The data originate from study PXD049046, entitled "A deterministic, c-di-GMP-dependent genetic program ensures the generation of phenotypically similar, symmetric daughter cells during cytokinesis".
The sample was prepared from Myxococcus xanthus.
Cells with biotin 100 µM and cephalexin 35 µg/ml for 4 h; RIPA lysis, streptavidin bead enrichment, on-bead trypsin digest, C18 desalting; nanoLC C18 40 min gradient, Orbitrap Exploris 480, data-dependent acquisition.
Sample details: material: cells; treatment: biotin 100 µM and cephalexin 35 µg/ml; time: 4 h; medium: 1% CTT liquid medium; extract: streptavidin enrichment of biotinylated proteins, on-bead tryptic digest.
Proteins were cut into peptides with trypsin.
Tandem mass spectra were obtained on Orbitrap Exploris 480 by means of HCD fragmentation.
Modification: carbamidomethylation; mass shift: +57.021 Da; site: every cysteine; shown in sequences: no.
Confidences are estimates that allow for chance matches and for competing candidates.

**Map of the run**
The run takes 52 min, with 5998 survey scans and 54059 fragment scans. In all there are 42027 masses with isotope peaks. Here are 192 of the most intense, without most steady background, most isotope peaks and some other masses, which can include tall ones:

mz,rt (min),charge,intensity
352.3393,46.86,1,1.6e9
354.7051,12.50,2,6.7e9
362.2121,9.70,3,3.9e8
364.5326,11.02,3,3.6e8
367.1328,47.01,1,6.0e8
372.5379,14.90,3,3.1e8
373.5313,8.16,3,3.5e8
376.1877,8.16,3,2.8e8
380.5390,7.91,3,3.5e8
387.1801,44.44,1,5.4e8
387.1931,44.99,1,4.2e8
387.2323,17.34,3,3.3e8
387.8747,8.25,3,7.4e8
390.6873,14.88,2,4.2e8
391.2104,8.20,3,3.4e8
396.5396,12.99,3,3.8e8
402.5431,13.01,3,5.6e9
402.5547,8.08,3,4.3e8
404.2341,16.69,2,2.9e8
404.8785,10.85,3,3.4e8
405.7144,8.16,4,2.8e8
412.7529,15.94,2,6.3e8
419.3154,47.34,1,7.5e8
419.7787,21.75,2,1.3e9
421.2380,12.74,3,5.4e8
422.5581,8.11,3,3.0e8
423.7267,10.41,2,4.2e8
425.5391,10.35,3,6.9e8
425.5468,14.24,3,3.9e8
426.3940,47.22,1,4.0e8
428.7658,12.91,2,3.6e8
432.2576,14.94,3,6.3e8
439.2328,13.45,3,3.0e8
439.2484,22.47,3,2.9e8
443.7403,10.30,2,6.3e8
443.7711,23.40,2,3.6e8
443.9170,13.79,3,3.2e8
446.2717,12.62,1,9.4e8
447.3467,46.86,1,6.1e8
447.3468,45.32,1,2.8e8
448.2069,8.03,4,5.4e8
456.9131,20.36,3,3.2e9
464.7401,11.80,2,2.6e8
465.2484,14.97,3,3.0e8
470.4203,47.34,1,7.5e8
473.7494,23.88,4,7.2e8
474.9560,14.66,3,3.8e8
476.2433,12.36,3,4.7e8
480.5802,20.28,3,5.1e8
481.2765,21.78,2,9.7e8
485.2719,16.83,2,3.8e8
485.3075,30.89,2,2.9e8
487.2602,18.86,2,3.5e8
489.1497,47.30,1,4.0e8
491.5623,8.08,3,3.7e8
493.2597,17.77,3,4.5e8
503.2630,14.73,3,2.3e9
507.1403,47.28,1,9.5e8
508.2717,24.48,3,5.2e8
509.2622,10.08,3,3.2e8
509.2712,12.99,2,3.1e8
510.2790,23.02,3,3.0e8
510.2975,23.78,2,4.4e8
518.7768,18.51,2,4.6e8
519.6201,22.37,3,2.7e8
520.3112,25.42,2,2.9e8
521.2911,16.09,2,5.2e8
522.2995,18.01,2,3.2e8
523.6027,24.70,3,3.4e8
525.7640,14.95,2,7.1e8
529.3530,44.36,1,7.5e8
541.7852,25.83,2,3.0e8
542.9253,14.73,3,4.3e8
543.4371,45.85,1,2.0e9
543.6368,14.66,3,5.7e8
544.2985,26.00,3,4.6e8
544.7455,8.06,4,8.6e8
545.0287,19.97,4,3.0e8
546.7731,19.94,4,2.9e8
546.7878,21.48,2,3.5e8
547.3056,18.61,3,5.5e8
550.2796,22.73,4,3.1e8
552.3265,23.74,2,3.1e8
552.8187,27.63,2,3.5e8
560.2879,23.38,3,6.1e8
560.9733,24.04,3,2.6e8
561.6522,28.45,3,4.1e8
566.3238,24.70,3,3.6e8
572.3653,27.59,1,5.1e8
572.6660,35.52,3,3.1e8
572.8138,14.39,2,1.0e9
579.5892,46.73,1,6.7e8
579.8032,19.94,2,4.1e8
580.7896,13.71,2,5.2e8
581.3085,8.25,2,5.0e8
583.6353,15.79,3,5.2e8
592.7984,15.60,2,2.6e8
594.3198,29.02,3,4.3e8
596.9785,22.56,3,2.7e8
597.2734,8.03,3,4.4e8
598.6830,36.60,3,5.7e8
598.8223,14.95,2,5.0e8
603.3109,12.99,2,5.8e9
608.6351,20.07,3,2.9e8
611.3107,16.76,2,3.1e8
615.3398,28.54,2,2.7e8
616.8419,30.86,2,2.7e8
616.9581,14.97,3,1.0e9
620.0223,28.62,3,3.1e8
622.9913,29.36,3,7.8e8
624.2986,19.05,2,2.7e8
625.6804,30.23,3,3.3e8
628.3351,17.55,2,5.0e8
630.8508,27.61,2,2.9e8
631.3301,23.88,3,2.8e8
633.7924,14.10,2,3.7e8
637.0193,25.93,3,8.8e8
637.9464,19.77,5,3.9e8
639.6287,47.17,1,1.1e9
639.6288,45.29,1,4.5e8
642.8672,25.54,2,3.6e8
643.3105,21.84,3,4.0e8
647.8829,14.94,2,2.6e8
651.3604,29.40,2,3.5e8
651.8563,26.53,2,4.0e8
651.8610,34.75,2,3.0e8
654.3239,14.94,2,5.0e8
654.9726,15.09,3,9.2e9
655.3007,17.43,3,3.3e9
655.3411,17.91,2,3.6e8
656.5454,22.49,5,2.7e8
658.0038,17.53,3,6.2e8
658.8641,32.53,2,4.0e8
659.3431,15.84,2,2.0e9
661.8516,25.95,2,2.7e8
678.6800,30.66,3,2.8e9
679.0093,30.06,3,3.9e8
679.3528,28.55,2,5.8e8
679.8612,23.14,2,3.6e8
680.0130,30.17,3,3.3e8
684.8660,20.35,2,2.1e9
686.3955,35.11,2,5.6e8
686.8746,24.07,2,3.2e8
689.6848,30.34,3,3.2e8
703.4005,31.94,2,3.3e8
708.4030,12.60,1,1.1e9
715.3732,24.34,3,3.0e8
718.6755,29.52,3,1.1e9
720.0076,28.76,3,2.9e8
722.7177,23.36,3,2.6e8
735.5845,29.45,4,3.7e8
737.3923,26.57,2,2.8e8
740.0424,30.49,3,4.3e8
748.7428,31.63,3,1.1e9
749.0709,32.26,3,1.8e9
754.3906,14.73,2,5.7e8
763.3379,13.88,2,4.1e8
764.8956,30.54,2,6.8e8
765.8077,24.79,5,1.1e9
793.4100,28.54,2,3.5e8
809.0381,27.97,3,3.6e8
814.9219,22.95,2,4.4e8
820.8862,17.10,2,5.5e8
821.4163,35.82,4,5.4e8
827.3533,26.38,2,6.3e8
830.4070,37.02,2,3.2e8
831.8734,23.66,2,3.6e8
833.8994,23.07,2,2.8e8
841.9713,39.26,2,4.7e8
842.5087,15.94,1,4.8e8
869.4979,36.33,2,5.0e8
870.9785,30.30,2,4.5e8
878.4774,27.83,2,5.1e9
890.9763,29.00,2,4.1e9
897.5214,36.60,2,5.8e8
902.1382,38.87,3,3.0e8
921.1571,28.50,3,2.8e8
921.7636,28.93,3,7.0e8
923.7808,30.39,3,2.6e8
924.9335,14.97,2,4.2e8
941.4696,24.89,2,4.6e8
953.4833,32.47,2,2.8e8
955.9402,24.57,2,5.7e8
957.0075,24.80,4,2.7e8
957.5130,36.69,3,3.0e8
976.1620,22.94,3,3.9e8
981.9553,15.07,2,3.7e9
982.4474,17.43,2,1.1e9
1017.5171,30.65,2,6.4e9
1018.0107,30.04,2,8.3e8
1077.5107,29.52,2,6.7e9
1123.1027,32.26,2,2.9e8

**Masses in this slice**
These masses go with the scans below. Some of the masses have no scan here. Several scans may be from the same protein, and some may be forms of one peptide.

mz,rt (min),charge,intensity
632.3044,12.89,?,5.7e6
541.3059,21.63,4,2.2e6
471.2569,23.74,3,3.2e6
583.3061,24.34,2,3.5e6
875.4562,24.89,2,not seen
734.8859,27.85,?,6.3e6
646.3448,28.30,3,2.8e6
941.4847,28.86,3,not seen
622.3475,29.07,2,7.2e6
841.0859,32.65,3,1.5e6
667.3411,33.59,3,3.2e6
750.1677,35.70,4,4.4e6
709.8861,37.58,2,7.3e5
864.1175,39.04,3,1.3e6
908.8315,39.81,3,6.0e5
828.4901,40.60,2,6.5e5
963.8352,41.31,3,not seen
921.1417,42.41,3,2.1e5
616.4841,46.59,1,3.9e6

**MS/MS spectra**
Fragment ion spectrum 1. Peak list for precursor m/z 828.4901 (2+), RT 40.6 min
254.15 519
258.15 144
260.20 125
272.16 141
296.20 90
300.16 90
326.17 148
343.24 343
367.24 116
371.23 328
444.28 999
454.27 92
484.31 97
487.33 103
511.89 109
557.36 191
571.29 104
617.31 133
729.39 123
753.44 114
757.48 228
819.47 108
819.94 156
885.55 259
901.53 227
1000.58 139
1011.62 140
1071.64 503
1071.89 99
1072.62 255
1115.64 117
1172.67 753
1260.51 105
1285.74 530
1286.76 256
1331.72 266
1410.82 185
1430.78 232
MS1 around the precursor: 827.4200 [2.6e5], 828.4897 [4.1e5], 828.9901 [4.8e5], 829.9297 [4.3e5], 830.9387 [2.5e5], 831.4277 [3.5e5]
Annotated peaks:
- y4, 444.28
- y10, 1172.67
- b3-18, 254.15
- a4, 343.24
- b4, 371.23
- y8, 885.55
- y7, 757.48
- y5, 557.36
- int. SAV, 258.15
- b3, 272.16
- y2, 260.20
- b5, 484.31
ID: LSAVLTWQSLLPSLK, probability 0.99
From: Non-ribosomal peptide synthetase/polyketide synthase (MXAN_3779, Q1D5W2)

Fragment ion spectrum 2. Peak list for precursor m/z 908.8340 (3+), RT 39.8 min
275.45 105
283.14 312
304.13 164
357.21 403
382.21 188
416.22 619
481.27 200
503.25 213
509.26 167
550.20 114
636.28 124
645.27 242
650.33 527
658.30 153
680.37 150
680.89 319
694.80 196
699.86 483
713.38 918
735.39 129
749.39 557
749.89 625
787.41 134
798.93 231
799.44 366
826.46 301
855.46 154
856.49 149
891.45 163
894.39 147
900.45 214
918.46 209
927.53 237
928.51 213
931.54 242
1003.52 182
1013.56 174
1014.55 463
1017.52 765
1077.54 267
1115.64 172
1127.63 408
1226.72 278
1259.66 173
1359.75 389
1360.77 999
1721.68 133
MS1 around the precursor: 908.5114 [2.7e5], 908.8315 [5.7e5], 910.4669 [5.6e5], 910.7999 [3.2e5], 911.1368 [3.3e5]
Annotated peaks:
- y7, 713.38
- b8, 1017.52
- b13^2 13C, 749.89
- y4, 416.22
- b13^2, 749.39
- b11^2, 650.33
- b12^2, 699.86
- y10, 1014.55
- y11, 1127.63
- b14^2 13C, 799.44
- int. PNA, 283.14
- y8, 826.46
- y12, 1226.72
- y9, 927.53
- b14^2, 798.93
- b7-18, 900.45
- y5, 503.25
- b7, 918.46
- int. VPNA, 382.21
- b8^2, 509.26
- b6, 787.41
ID: QRLPEYMVPNAVVVLSTLPLSPN(+0.98)GK via the M+1 peak, probability 0.90
From: Non-ribosomal peptide synthetase/polyketide synthase (MXAN_3779, Q1D5W2)

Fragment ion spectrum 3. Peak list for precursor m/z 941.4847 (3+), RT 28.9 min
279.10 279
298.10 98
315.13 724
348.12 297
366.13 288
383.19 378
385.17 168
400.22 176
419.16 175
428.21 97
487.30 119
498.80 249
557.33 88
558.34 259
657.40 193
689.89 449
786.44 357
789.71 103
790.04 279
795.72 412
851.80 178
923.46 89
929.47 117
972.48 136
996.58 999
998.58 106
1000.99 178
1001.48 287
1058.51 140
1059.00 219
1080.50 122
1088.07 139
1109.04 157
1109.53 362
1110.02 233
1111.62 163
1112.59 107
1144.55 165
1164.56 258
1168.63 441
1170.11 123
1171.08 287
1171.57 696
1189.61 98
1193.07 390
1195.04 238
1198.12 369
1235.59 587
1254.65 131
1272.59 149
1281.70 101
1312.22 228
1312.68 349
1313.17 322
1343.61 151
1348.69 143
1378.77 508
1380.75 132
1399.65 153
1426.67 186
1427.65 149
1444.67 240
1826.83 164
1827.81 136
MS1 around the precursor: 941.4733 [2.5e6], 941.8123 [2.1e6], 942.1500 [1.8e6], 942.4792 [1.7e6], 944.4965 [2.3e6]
Annotated peaks:
- y9, 996.58
- b3, 315.13
- y13, 1378.77
- y13^2, 689.89
- y11, 1168.63
- int. PLGD, 383.19
- y23^2, 1198.12
- y7, 786.44
- y5, 558.34
- y9^2, 498.80
- b14, 1444.67
- y6, 657.40
- b14-18, 1426.67
- a4, 400.22
- b18, 1826.83
- y10, 1111.62
- b13, 1343.61
- b12, 1272.59
- b14-17, 1427.65
- y21^2, 1088.07
- y24^2, 1254.65
- y4, 487.30
- y12, 1281.70
- b3-17, 298.10
- y23-17^2, 1189.61
- b4, 428.21
ID: AQDIGYVETHGTATPLGDPIEVAALQR, probability 0.99
From: Non-ribosomal peptide synthetase/polyketide synthase (MXAN_3779, Q1D5W2)

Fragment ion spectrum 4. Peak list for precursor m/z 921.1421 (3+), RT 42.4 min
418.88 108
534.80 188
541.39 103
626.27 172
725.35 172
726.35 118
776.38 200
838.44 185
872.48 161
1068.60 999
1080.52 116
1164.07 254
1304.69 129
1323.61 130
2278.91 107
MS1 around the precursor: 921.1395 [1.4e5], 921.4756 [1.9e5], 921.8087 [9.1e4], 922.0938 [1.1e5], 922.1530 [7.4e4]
Annotated peaks:
- y10, 1068.60
- y10^2, 534.80
- b8, 838.44
- b7, 725.35
- b6, 626.27
- y8, 872.48
- b13, 1323.61
ID: DGDPLQVIDPASDWALPVTDLTGLPR, probability 0.60 or something unlisted, probability 0.40
From: Non-ribosomal peptide synthetase/polyketide synthase (MXAN_3779, Q1D5W2), if the peptide is right

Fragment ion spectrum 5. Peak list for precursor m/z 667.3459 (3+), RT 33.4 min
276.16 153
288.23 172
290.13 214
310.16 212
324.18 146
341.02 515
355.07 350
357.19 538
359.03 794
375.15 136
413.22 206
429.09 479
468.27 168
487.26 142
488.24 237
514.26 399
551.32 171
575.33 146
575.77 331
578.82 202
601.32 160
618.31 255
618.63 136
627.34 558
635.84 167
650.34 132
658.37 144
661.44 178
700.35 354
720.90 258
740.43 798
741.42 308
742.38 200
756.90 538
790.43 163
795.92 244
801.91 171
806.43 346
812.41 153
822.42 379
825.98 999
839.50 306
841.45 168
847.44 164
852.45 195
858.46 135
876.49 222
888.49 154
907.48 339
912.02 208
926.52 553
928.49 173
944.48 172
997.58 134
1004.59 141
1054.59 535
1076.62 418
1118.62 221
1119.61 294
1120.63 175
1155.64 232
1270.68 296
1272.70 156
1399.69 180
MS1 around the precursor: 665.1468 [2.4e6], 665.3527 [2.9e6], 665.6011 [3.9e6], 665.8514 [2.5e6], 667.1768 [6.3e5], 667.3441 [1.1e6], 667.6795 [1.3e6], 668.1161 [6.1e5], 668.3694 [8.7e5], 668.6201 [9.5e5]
Annotated peaks:
- y6, 740.43
- y5, 627.34
- y8, 926.52
- y14^2, 756.90
- b3, 357.19
- y10, 1054.59
- y4, 514.26
- y15^2, 822.42
- y13^2, 700.35
- y7, 839.50
- y12, 1270.68
- b4, 488.24
- y11, 1155.64
- y3, 413.22
- y13, 1399.69
- y12^2, 635.84
- b5, 601.32
- y2, 276.16
- int. GWM, 375.15
- y9, 997.58
ID: LGWMLEDTGASVLLTHEK, probability 0.99
From: Non-ribosomal peptide synthetase/polyketide synthase (MXAN_3779, Q1D5W2)

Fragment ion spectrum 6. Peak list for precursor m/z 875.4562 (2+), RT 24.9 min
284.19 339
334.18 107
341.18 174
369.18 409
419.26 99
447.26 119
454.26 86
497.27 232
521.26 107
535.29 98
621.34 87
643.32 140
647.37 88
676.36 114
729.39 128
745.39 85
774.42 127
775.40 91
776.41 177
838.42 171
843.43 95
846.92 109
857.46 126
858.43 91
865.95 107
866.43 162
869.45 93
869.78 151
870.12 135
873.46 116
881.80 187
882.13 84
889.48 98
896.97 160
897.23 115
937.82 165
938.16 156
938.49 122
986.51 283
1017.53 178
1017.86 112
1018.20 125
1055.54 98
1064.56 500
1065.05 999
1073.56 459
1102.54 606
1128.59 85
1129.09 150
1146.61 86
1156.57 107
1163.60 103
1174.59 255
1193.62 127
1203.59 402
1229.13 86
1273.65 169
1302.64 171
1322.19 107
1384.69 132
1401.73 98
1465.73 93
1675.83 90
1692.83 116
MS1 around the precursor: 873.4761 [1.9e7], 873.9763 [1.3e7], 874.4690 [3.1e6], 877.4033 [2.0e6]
Annotated peaks:
- y10, 1102.54
- y11, 1203.59
- b3, 284.19
- y12, 1302.64
- precursor-17^2, 866.43
- y12-17^2, 643.32
- b4, 447.26
- b8, 873.46
- precursor-18^2, 865.95
- a4, 419.26
- y13, 1465.73
- y8-18, 858.43
- b6, 647.37
ID: LVAYVTPEDVDTASLR via the M+1 peak, probability 0.80 or something unlisted, probability 0.20
From: Non-ribosomal peptide synthetase/polyketide synthase (MXAN_3779, Q1D5W2), if the peptide is right

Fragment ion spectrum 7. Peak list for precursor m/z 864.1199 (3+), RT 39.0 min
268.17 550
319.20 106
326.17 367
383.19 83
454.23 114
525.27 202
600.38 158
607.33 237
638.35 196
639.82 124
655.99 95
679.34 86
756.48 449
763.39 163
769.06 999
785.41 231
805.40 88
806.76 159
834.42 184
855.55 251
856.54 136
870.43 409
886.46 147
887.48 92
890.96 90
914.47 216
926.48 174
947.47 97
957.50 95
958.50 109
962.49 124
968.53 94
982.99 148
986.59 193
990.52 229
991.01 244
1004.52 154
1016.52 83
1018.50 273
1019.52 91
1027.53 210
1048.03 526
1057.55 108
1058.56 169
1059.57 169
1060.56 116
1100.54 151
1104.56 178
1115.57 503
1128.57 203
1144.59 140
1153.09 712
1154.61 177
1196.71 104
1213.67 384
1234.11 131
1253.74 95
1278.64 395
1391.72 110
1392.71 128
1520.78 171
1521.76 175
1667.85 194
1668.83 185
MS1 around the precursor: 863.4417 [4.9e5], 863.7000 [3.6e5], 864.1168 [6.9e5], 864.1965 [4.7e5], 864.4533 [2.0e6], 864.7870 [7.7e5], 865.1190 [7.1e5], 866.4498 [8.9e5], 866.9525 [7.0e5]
Annotated peaks:
- y22^3, 769.06
- y22^2, 1153.09
- b3-18, 268.17
- y20^2, 1048.03
- y11, 1115.57
- y12, 1278.64
- int. PLD, 326.17
- y7, 785.41
- y19^2, 990.52
- b20-18^2, 1027.53
- int. PLDGAA, 525.27
- y15, 1667.85
- y15^2, 834.42
- y21^2, 1104.56
- y17^2, 926.48
- y14, 1520.78
- y10, 1058.56
- y23^3, 806.76
- y8, 886.46
- y22-17^2, 1144.59
- y13 13C, 1392.71
- y12^2, 639.82
- int. PLDGA, 454.23
- y13, 1391.72
- y9 13C, 958.50
- y3, 319.20
- y9, 957.50
- y16^2, 890.96
ID: ATLPLDGAALFELYGTATHESLATK, probability 0.99
From: Non-ribosomal peptide synthetase/polyketide synthase (MXAN_3779, Q1D5W2)

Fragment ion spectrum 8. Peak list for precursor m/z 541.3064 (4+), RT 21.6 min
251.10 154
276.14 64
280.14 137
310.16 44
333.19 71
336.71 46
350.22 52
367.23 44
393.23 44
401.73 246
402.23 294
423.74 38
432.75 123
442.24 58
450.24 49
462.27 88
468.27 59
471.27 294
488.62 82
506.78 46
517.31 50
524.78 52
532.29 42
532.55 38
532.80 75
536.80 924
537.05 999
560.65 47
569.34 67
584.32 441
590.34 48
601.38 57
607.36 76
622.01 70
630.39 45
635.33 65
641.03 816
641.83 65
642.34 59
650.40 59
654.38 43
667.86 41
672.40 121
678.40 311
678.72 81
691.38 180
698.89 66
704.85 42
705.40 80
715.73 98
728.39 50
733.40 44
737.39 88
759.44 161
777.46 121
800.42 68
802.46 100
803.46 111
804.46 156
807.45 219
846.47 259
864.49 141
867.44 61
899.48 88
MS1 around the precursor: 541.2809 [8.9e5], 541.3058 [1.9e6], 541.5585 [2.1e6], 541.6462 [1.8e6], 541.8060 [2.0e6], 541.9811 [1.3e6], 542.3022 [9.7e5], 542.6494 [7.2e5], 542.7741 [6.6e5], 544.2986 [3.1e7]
Annotated peaks:
- precursor-17^4, 537.05
- precursor-18^4, 536.80
- y18^3, 641.03
- y16^3, 584.32
- y7, 759.44
- y6, 672.40
- y4, 462.27
- b14-17^2, 737.39
- y13^3, 488.62
- y19^3, 678.72
- y17^3, 622.01
- y15^3, 560.65
- y6^2, 336.71
- y12^2, 654.38
ID: QLGIATDRPRPPTSPLTSVR, probability 0.99
From: Non-ribosomal peptide synthetase/polyketide synthase (MXAN_3779, Q1D5W2)
Probable co-eluting peptide: FASFIDKVR [z=2] - y4 517.31, y5 630.39, y6 777.46, y7 864.49

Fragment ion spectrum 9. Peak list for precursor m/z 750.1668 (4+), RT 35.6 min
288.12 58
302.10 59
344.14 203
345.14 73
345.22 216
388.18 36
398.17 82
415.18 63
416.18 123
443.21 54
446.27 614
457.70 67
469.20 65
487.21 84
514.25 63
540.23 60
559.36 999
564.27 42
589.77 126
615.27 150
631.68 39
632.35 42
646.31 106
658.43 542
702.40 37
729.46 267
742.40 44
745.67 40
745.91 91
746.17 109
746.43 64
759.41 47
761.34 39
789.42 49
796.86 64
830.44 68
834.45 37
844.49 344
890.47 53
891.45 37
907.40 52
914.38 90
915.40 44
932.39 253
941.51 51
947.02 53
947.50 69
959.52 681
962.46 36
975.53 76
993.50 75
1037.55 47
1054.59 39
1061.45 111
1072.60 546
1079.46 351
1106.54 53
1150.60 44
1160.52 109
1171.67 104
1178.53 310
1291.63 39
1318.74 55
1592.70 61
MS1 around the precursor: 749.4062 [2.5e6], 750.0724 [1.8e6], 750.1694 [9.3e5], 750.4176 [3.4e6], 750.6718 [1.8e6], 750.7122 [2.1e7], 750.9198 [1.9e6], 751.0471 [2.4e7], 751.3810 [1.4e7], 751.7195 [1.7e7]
Annotated peaks:
- precursor-17^4 13C, 746.17
- precursor-17^4, 745.91
- y19^2, 975.53
- precursor-17^4 13C2, 746.43
- y18^2, 947.02
- y9, 890.47
- y8, 789.42
- y22^3, 759.41
- y10, 1037.55
- y14^2, 742.40
- y11, 1150.60
- precursor-18^4, 745.67
- b20^2, 1054.59
- y18^3, 631.68
- y7, 702.40
- y16^2, 834.45
ID: QPVTKPAVQVGPQALAYVIFTSGSTGRPK, probability 0.90
From: Non-ribosomal peptide synthetase/polyketide synthase (MXAN_3779, Q1D5W2)
Probable co-eluting peptide: SEAGAAQSTEFVLDDAVITLGR [z=3] - b3 288.12, y3 345.22, b5 416.18, y4 446.27, b6 487.21, y5 559.36, b7 615.27, y6 658.43, y7 729.46, y8 844.49, y9 959.52, y10 1072.60, b11 1079.46, y11 1171.67, b12 1178.53, y12 1318.74, b16 1592.70

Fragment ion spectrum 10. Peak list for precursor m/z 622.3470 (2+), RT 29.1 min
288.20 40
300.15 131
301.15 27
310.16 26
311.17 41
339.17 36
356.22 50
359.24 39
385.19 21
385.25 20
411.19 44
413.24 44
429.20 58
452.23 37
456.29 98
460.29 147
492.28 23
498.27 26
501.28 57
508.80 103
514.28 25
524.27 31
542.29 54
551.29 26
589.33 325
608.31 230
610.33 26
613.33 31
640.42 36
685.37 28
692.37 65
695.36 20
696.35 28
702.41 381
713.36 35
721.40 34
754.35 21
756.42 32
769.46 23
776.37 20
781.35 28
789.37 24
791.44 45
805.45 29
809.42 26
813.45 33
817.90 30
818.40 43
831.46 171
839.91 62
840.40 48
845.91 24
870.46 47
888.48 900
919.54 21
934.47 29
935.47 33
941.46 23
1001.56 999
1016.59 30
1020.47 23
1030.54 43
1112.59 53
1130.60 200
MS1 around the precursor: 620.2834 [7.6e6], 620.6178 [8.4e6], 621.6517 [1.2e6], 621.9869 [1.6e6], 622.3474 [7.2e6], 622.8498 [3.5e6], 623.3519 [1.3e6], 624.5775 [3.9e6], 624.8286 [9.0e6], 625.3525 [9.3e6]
Annotated peaks:
- y9, 1001.56
- y8, 888.48
- y6, 702.41
- y5, 589.33
- y10, 1130.60
- y7, 831.46
- y4, 460.29
- int. ELG, 300.15
- int. ELGE, 429.20
- y9^2, 501.28
- b5, 542.29
- y10-18, 1112.59
- b3, 356.22
- b4, 413.24
- y2, 288.20
- y3, 359.24
- y7-18, 813.45
- b5-18, 524.27
- a5, 514.28
- y9-18^2, 492.28
- a4, 385.25
ID: IELGEIETALR, probability 0.98
From: Non-ribosomal peptide synthetase/polyketide synthase (MXAN_3779, Q1D5W2)
Probable co-eluting peptide: TPWINTIDSNIGVNYR [z=3] - b3 385.19, b4 498.27, y4 551.29, y5 608.31, b6 713.36, y6 721.40

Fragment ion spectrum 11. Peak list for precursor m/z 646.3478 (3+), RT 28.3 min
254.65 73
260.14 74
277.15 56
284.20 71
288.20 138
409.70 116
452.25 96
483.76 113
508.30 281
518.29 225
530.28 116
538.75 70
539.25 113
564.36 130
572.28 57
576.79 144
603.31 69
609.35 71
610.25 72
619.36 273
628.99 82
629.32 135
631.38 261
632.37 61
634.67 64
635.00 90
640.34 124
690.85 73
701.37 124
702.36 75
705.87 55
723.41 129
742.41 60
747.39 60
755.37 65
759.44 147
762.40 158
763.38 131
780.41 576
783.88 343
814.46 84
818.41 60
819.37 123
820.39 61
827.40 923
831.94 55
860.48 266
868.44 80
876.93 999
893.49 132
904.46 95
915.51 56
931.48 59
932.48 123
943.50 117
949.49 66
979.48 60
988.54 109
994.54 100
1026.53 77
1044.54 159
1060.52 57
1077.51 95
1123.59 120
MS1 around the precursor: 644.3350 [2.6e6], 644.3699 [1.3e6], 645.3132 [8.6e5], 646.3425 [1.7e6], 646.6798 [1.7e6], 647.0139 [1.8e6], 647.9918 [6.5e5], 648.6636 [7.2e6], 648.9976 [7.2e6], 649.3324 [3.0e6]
Annotated peaks:
- y7, 860.48
- y5, 631.38
- y4, 518.29
- y6, 759.44
- y2, 288.20
- b12-18^2, 701.37
- precursor-18^3, 640.34
- b7-17, 819.37
- b9-18^2, 530.28
- b7-18^2, 409.70
- y8, 988.54
- b8, 949.49
- y6-17, 742.41
- b8-18, 931.48
- b9-17, 1060.52
- y12^2, 705.87
ID: QWVLHDGIQTQLTELR, probability 0.99
From: Non-ribosomal peptide synthetase/polyketide synthase (MXAN_3779, Q1D5W2)

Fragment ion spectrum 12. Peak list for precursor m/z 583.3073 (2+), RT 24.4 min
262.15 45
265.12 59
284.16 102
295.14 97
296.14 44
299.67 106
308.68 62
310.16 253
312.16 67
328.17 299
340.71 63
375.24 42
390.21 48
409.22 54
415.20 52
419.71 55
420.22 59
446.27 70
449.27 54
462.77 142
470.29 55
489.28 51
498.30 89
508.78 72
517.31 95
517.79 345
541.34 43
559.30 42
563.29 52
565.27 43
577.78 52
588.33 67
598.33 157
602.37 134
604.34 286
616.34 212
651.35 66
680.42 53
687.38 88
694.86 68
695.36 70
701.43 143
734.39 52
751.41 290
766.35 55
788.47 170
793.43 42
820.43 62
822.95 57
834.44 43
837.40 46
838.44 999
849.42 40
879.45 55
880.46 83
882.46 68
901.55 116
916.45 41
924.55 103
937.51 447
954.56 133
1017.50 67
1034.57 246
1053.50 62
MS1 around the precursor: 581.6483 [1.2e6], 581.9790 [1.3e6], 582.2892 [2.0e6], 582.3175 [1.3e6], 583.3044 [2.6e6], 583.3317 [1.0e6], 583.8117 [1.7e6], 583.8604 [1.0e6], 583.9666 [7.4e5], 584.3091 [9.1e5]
Annotated peaks:
- y8, 838.44
- y9, 937.51
- y10^2, 517.79
- b3, 328.17
- y7, 751.41
- y6, 604.34
- b3-18, 310.16
- y10, 1034.57
- y5, 517.31
- y10-18^2, 508.78
- y4, 446.27
- y8-18, 820.43
- y7-17, 734.39
- b4, 415.20
- y2, 262.15
- y3, 375.24
ID: MPVSFSAALSR, probability 0.99
From: Non-ribosomal peptide synthetase/polyketide synthase (MXAN_3779, Q1D5W2)
Probable co-eluting peptide: AALTGHLVLSTLHTNDAPGTVSR [z=4] - y6 616.34, y7 687.38, y9 916.45, y10 1017.50

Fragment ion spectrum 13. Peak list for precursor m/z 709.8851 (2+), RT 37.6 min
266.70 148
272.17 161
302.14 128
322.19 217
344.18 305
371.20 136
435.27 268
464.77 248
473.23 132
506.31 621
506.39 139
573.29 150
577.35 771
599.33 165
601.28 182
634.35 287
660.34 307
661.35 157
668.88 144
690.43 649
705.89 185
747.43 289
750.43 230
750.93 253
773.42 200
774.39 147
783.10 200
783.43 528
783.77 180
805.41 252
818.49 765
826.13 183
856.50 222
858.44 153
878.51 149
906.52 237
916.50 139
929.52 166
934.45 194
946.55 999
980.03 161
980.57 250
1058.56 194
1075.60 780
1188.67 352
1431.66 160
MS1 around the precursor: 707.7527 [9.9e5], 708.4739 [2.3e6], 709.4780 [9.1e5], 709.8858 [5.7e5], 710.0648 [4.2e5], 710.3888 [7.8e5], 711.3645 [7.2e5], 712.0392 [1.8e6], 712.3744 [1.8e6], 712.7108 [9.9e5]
Annotated peaks:
- y8, 946.55
- y9, 1075.60
- y5, 577.35
- y7, 818.49
- y6, 690.43
- y4, 506.31
- y10, 1188.67
- b3, 344.18
- y3, 435.27
- y2, 322.19
- y9-17, 1058.56
- b5, 601.28
- y8-17, 929.52
- a5, 573.29
- int. LEQ, 371.20
- b4, 473.23
ID: TELEQQLAALFR, probability 0.99
From: Non-ribosomal peptide synthetase/polyketide synthase (MXAN_3779, Q1D5W2)

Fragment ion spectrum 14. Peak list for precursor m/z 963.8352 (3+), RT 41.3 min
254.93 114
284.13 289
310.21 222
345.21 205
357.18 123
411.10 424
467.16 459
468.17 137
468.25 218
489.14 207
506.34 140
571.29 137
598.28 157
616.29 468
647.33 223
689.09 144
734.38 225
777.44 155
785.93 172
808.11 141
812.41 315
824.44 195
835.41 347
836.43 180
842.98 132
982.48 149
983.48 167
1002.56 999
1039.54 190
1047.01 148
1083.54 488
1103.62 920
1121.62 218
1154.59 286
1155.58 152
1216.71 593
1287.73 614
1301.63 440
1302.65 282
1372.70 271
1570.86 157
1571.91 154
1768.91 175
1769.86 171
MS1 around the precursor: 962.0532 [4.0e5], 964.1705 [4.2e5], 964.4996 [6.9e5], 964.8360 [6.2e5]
Annotated peaks:
- b11-18, 1103.62
- y11, 1083.54
- b6, 616.29
- y13, 1301.63
- y9, 835.41
- b8, 812.41
- int. PDA, 284.13
- y14, 1372.70
- y8, 734.38
- y7, 647.33
- int. PVL, 310.21
- b11, 1121.62
- y3, 345.21
- y21^2, 1039.54
- y17^2, 836.43
- y18, 1768.91
- y10 13C, 983.48
- b6-18, 598.28
- b16-18, 1570.86
- y10, 982.48
- int. PVPVL, 506.34
- int. TGTP, 357.18
ID: QSTEAVPVPVLPDALAFATFTSGSTGTPK, probability 0.90
From: Non-ribosomal peptide synthetase/polyketide synthase (MXAN_3779, Q1D5W2)

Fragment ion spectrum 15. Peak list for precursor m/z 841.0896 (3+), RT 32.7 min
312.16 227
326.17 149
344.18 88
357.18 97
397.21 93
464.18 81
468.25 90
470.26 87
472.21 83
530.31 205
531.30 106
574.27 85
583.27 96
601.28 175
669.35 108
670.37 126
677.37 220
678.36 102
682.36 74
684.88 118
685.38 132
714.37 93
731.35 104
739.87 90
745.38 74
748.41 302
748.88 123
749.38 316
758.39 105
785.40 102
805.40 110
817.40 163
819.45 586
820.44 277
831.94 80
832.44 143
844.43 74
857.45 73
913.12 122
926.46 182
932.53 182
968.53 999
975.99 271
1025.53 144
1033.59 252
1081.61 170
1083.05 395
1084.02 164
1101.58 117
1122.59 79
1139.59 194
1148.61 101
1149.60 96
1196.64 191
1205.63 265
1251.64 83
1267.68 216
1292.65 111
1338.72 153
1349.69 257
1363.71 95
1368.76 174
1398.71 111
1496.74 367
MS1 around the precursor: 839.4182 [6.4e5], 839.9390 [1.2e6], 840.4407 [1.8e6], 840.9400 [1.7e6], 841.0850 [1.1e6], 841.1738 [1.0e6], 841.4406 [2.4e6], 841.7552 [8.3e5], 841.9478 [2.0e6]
Annotated peaks:
- y20^2, 1083.05
- y14, 1496.74
- y18^2, 975.99
- y21^2, 1139.59
- b18^2, 926.46
- b8, 817.40
- b10, 1025.53
- y6, 670.37
- y14^2, 748.88
- y7, 785.40
- b4, 357.18
- y14-18^2, 739.87
- y4, 470.26
- b5, 472.21
- y16-17^2, 844.43
ID: DGALDVVFAHPDEVGTLDLSPEPK, probability 0.90
From: Non-ribosomal peptide synthetase/polyketide synthase (MXAN_3779, Q1D5W2)
Probable co-eluting peptide: ETLAADIPLAIDHFR [z=2] - b3 344.18, y4 574.27, b7 714.37, y6 758.39, y8 968.53, y9 1081.61, y10 1196.64, y11 1267.68, y12 1338.72

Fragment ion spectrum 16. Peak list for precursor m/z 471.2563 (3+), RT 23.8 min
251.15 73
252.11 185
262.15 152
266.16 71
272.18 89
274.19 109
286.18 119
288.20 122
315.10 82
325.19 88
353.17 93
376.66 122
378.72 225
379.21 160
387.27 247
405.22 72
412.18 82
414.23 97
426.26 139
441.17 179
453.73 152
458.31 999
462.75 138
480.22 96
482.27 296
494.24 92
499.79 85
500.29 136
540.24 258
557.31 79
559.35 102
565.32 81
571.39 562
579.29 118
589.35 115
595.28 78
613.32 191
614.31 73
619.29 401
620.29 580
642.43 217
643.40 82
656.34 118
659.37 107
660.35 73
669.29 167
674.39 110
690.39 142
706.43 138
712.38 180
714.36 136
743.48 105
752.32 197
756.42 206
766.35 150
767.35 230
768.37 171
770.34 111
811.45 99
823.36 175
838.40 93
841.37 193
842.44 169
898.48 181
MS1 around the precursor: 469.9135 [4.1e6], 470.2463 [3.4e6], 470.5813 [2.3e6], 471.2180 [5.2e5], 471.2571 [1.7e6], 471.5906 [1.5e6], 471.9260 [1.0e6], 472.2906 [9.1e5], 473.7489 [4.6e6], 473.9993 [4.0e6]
Annotated peaks:
- y4, 458.31
- y5, 571.39
- b5, 540.24
- y3, 387.27
- y6, 642.43
- b7-18, 752.32
- b8, 841.37
- b4, 441.17
- b8-18, 823.36
- b6, 669.29
- b7-18^2, 376.66
- y2, 274.19
- y7, 743.48
- b8-18^2, 412.18
ID: SHSEVETAIALVR, probability 0.99
From: Non-ribosomal peptide synthetase/polyketide synthase (MXAN_3779, Q1D5W2)

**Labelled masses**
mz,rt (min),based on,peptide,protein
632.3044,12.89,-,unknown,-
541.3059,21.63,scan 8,QLGIATDRPRPPTSPLTSVR,Non-ribosomal peptide synthetase/polyketide synthase (Q1D5W2)
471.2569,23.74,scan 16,SHSEVETAIALVR,Non-ribosomal peptide synthetase/polyketide synthase (Q1D5W2)
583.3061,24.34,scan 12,MPVSFSAALSR,Non-ribosomal peptide synthetase/polyketide synthase (Q1D5W2)
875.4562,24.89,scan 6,LVAYVTPEDVDTASLR via the M+1 peak (uncertain),"Non-ribosomal peptide synthetase/polyketide synthase (Q1D5W2), if the peptide is right"
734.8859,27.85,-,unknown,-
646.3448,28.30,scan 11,QWVLHDGIQTQLTELR,Non-ribosomal peptide synthetase/polyketide synthase (Q1D5W2)
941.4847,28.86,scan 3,AQDIGYVETHGTATPLGDPIEVAALQR,Non-ribosomal peptide synthetase/polyketide synthase (Q1D5W2)
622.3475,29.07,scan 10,IELGEIETALR,Non-ribosomal peptide synthetase/polyketide synthase (Q1D5W2)
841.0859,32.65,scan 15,DGALDVVFAHPDEVGTLDLSPEPK,Non-ribosomal peptide synthetase/polyketide synthase (Q1D5W2)
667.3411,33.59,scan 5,LGWMLEDTGASVLLTHEK,Non-ribosomal peptide synthetase/polyketide synthase (Q1D5W2)
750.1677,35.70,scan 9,QPVTKPAVQVGPQALAYVIFTSGSTGRPK,Non-ribosomal peptide synthetase/polyketide synthase (Q1D5W2)
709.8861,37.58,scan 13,TELEQQLAALFR,Non-ribosomal peptide synthetase/polyketide synthase (Q1D5W2)
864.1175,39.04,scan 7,ATLPLDGAALFELYGTATHESLATK,Non-ribosomal peptide synthetase/polyketide synthase (Q1D5W2)
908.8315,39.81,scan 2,QRLPEYMVPNAVVVLSTLPLSPN(+0.98)GK via the M+1 peak,Non-ribosomal peptide synthetase/polyketide synthase (Q1D5W2)
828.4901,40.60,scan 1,LSAVLTWQSLLPSLK,Non-ribosomal peptide synthetase/polyketide synthase (Q1D5W2)
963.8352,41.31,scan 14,QSTEAVPVPVLPDALAFATFTSGSTGTPK,Non-ribosomal peptide synthetase/polyketide synthase (Q1D5W2)
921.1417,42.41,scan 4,DGDPLQVIDPASDWALPVTDLTGLPR (uncertain),"Non-ribosomal peptide synthetase/polyketide synthase (Q1D5W2), if the peptide is right"
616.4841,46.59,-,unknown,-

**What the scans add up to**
- Scans 1, 2, 3, 5, 7, 8, 9, 10, 11, 12, 13, 14, 15 and 16: 14 peptides of Non-ribosomal peptide synthetase/polyketide synthase (MXAN_3779, Q1D5W2). These scans cover residues 1245-1262, 1287-1315, 1976-1999, 2731-2745, 2764-2792, 3138-3149, 4097-4120, 4149-4173, 4468-4483, 6561-6585, 6730-6756 and 7654-7684 of its 14274 residues. Scans 4 and 6 may belong here too.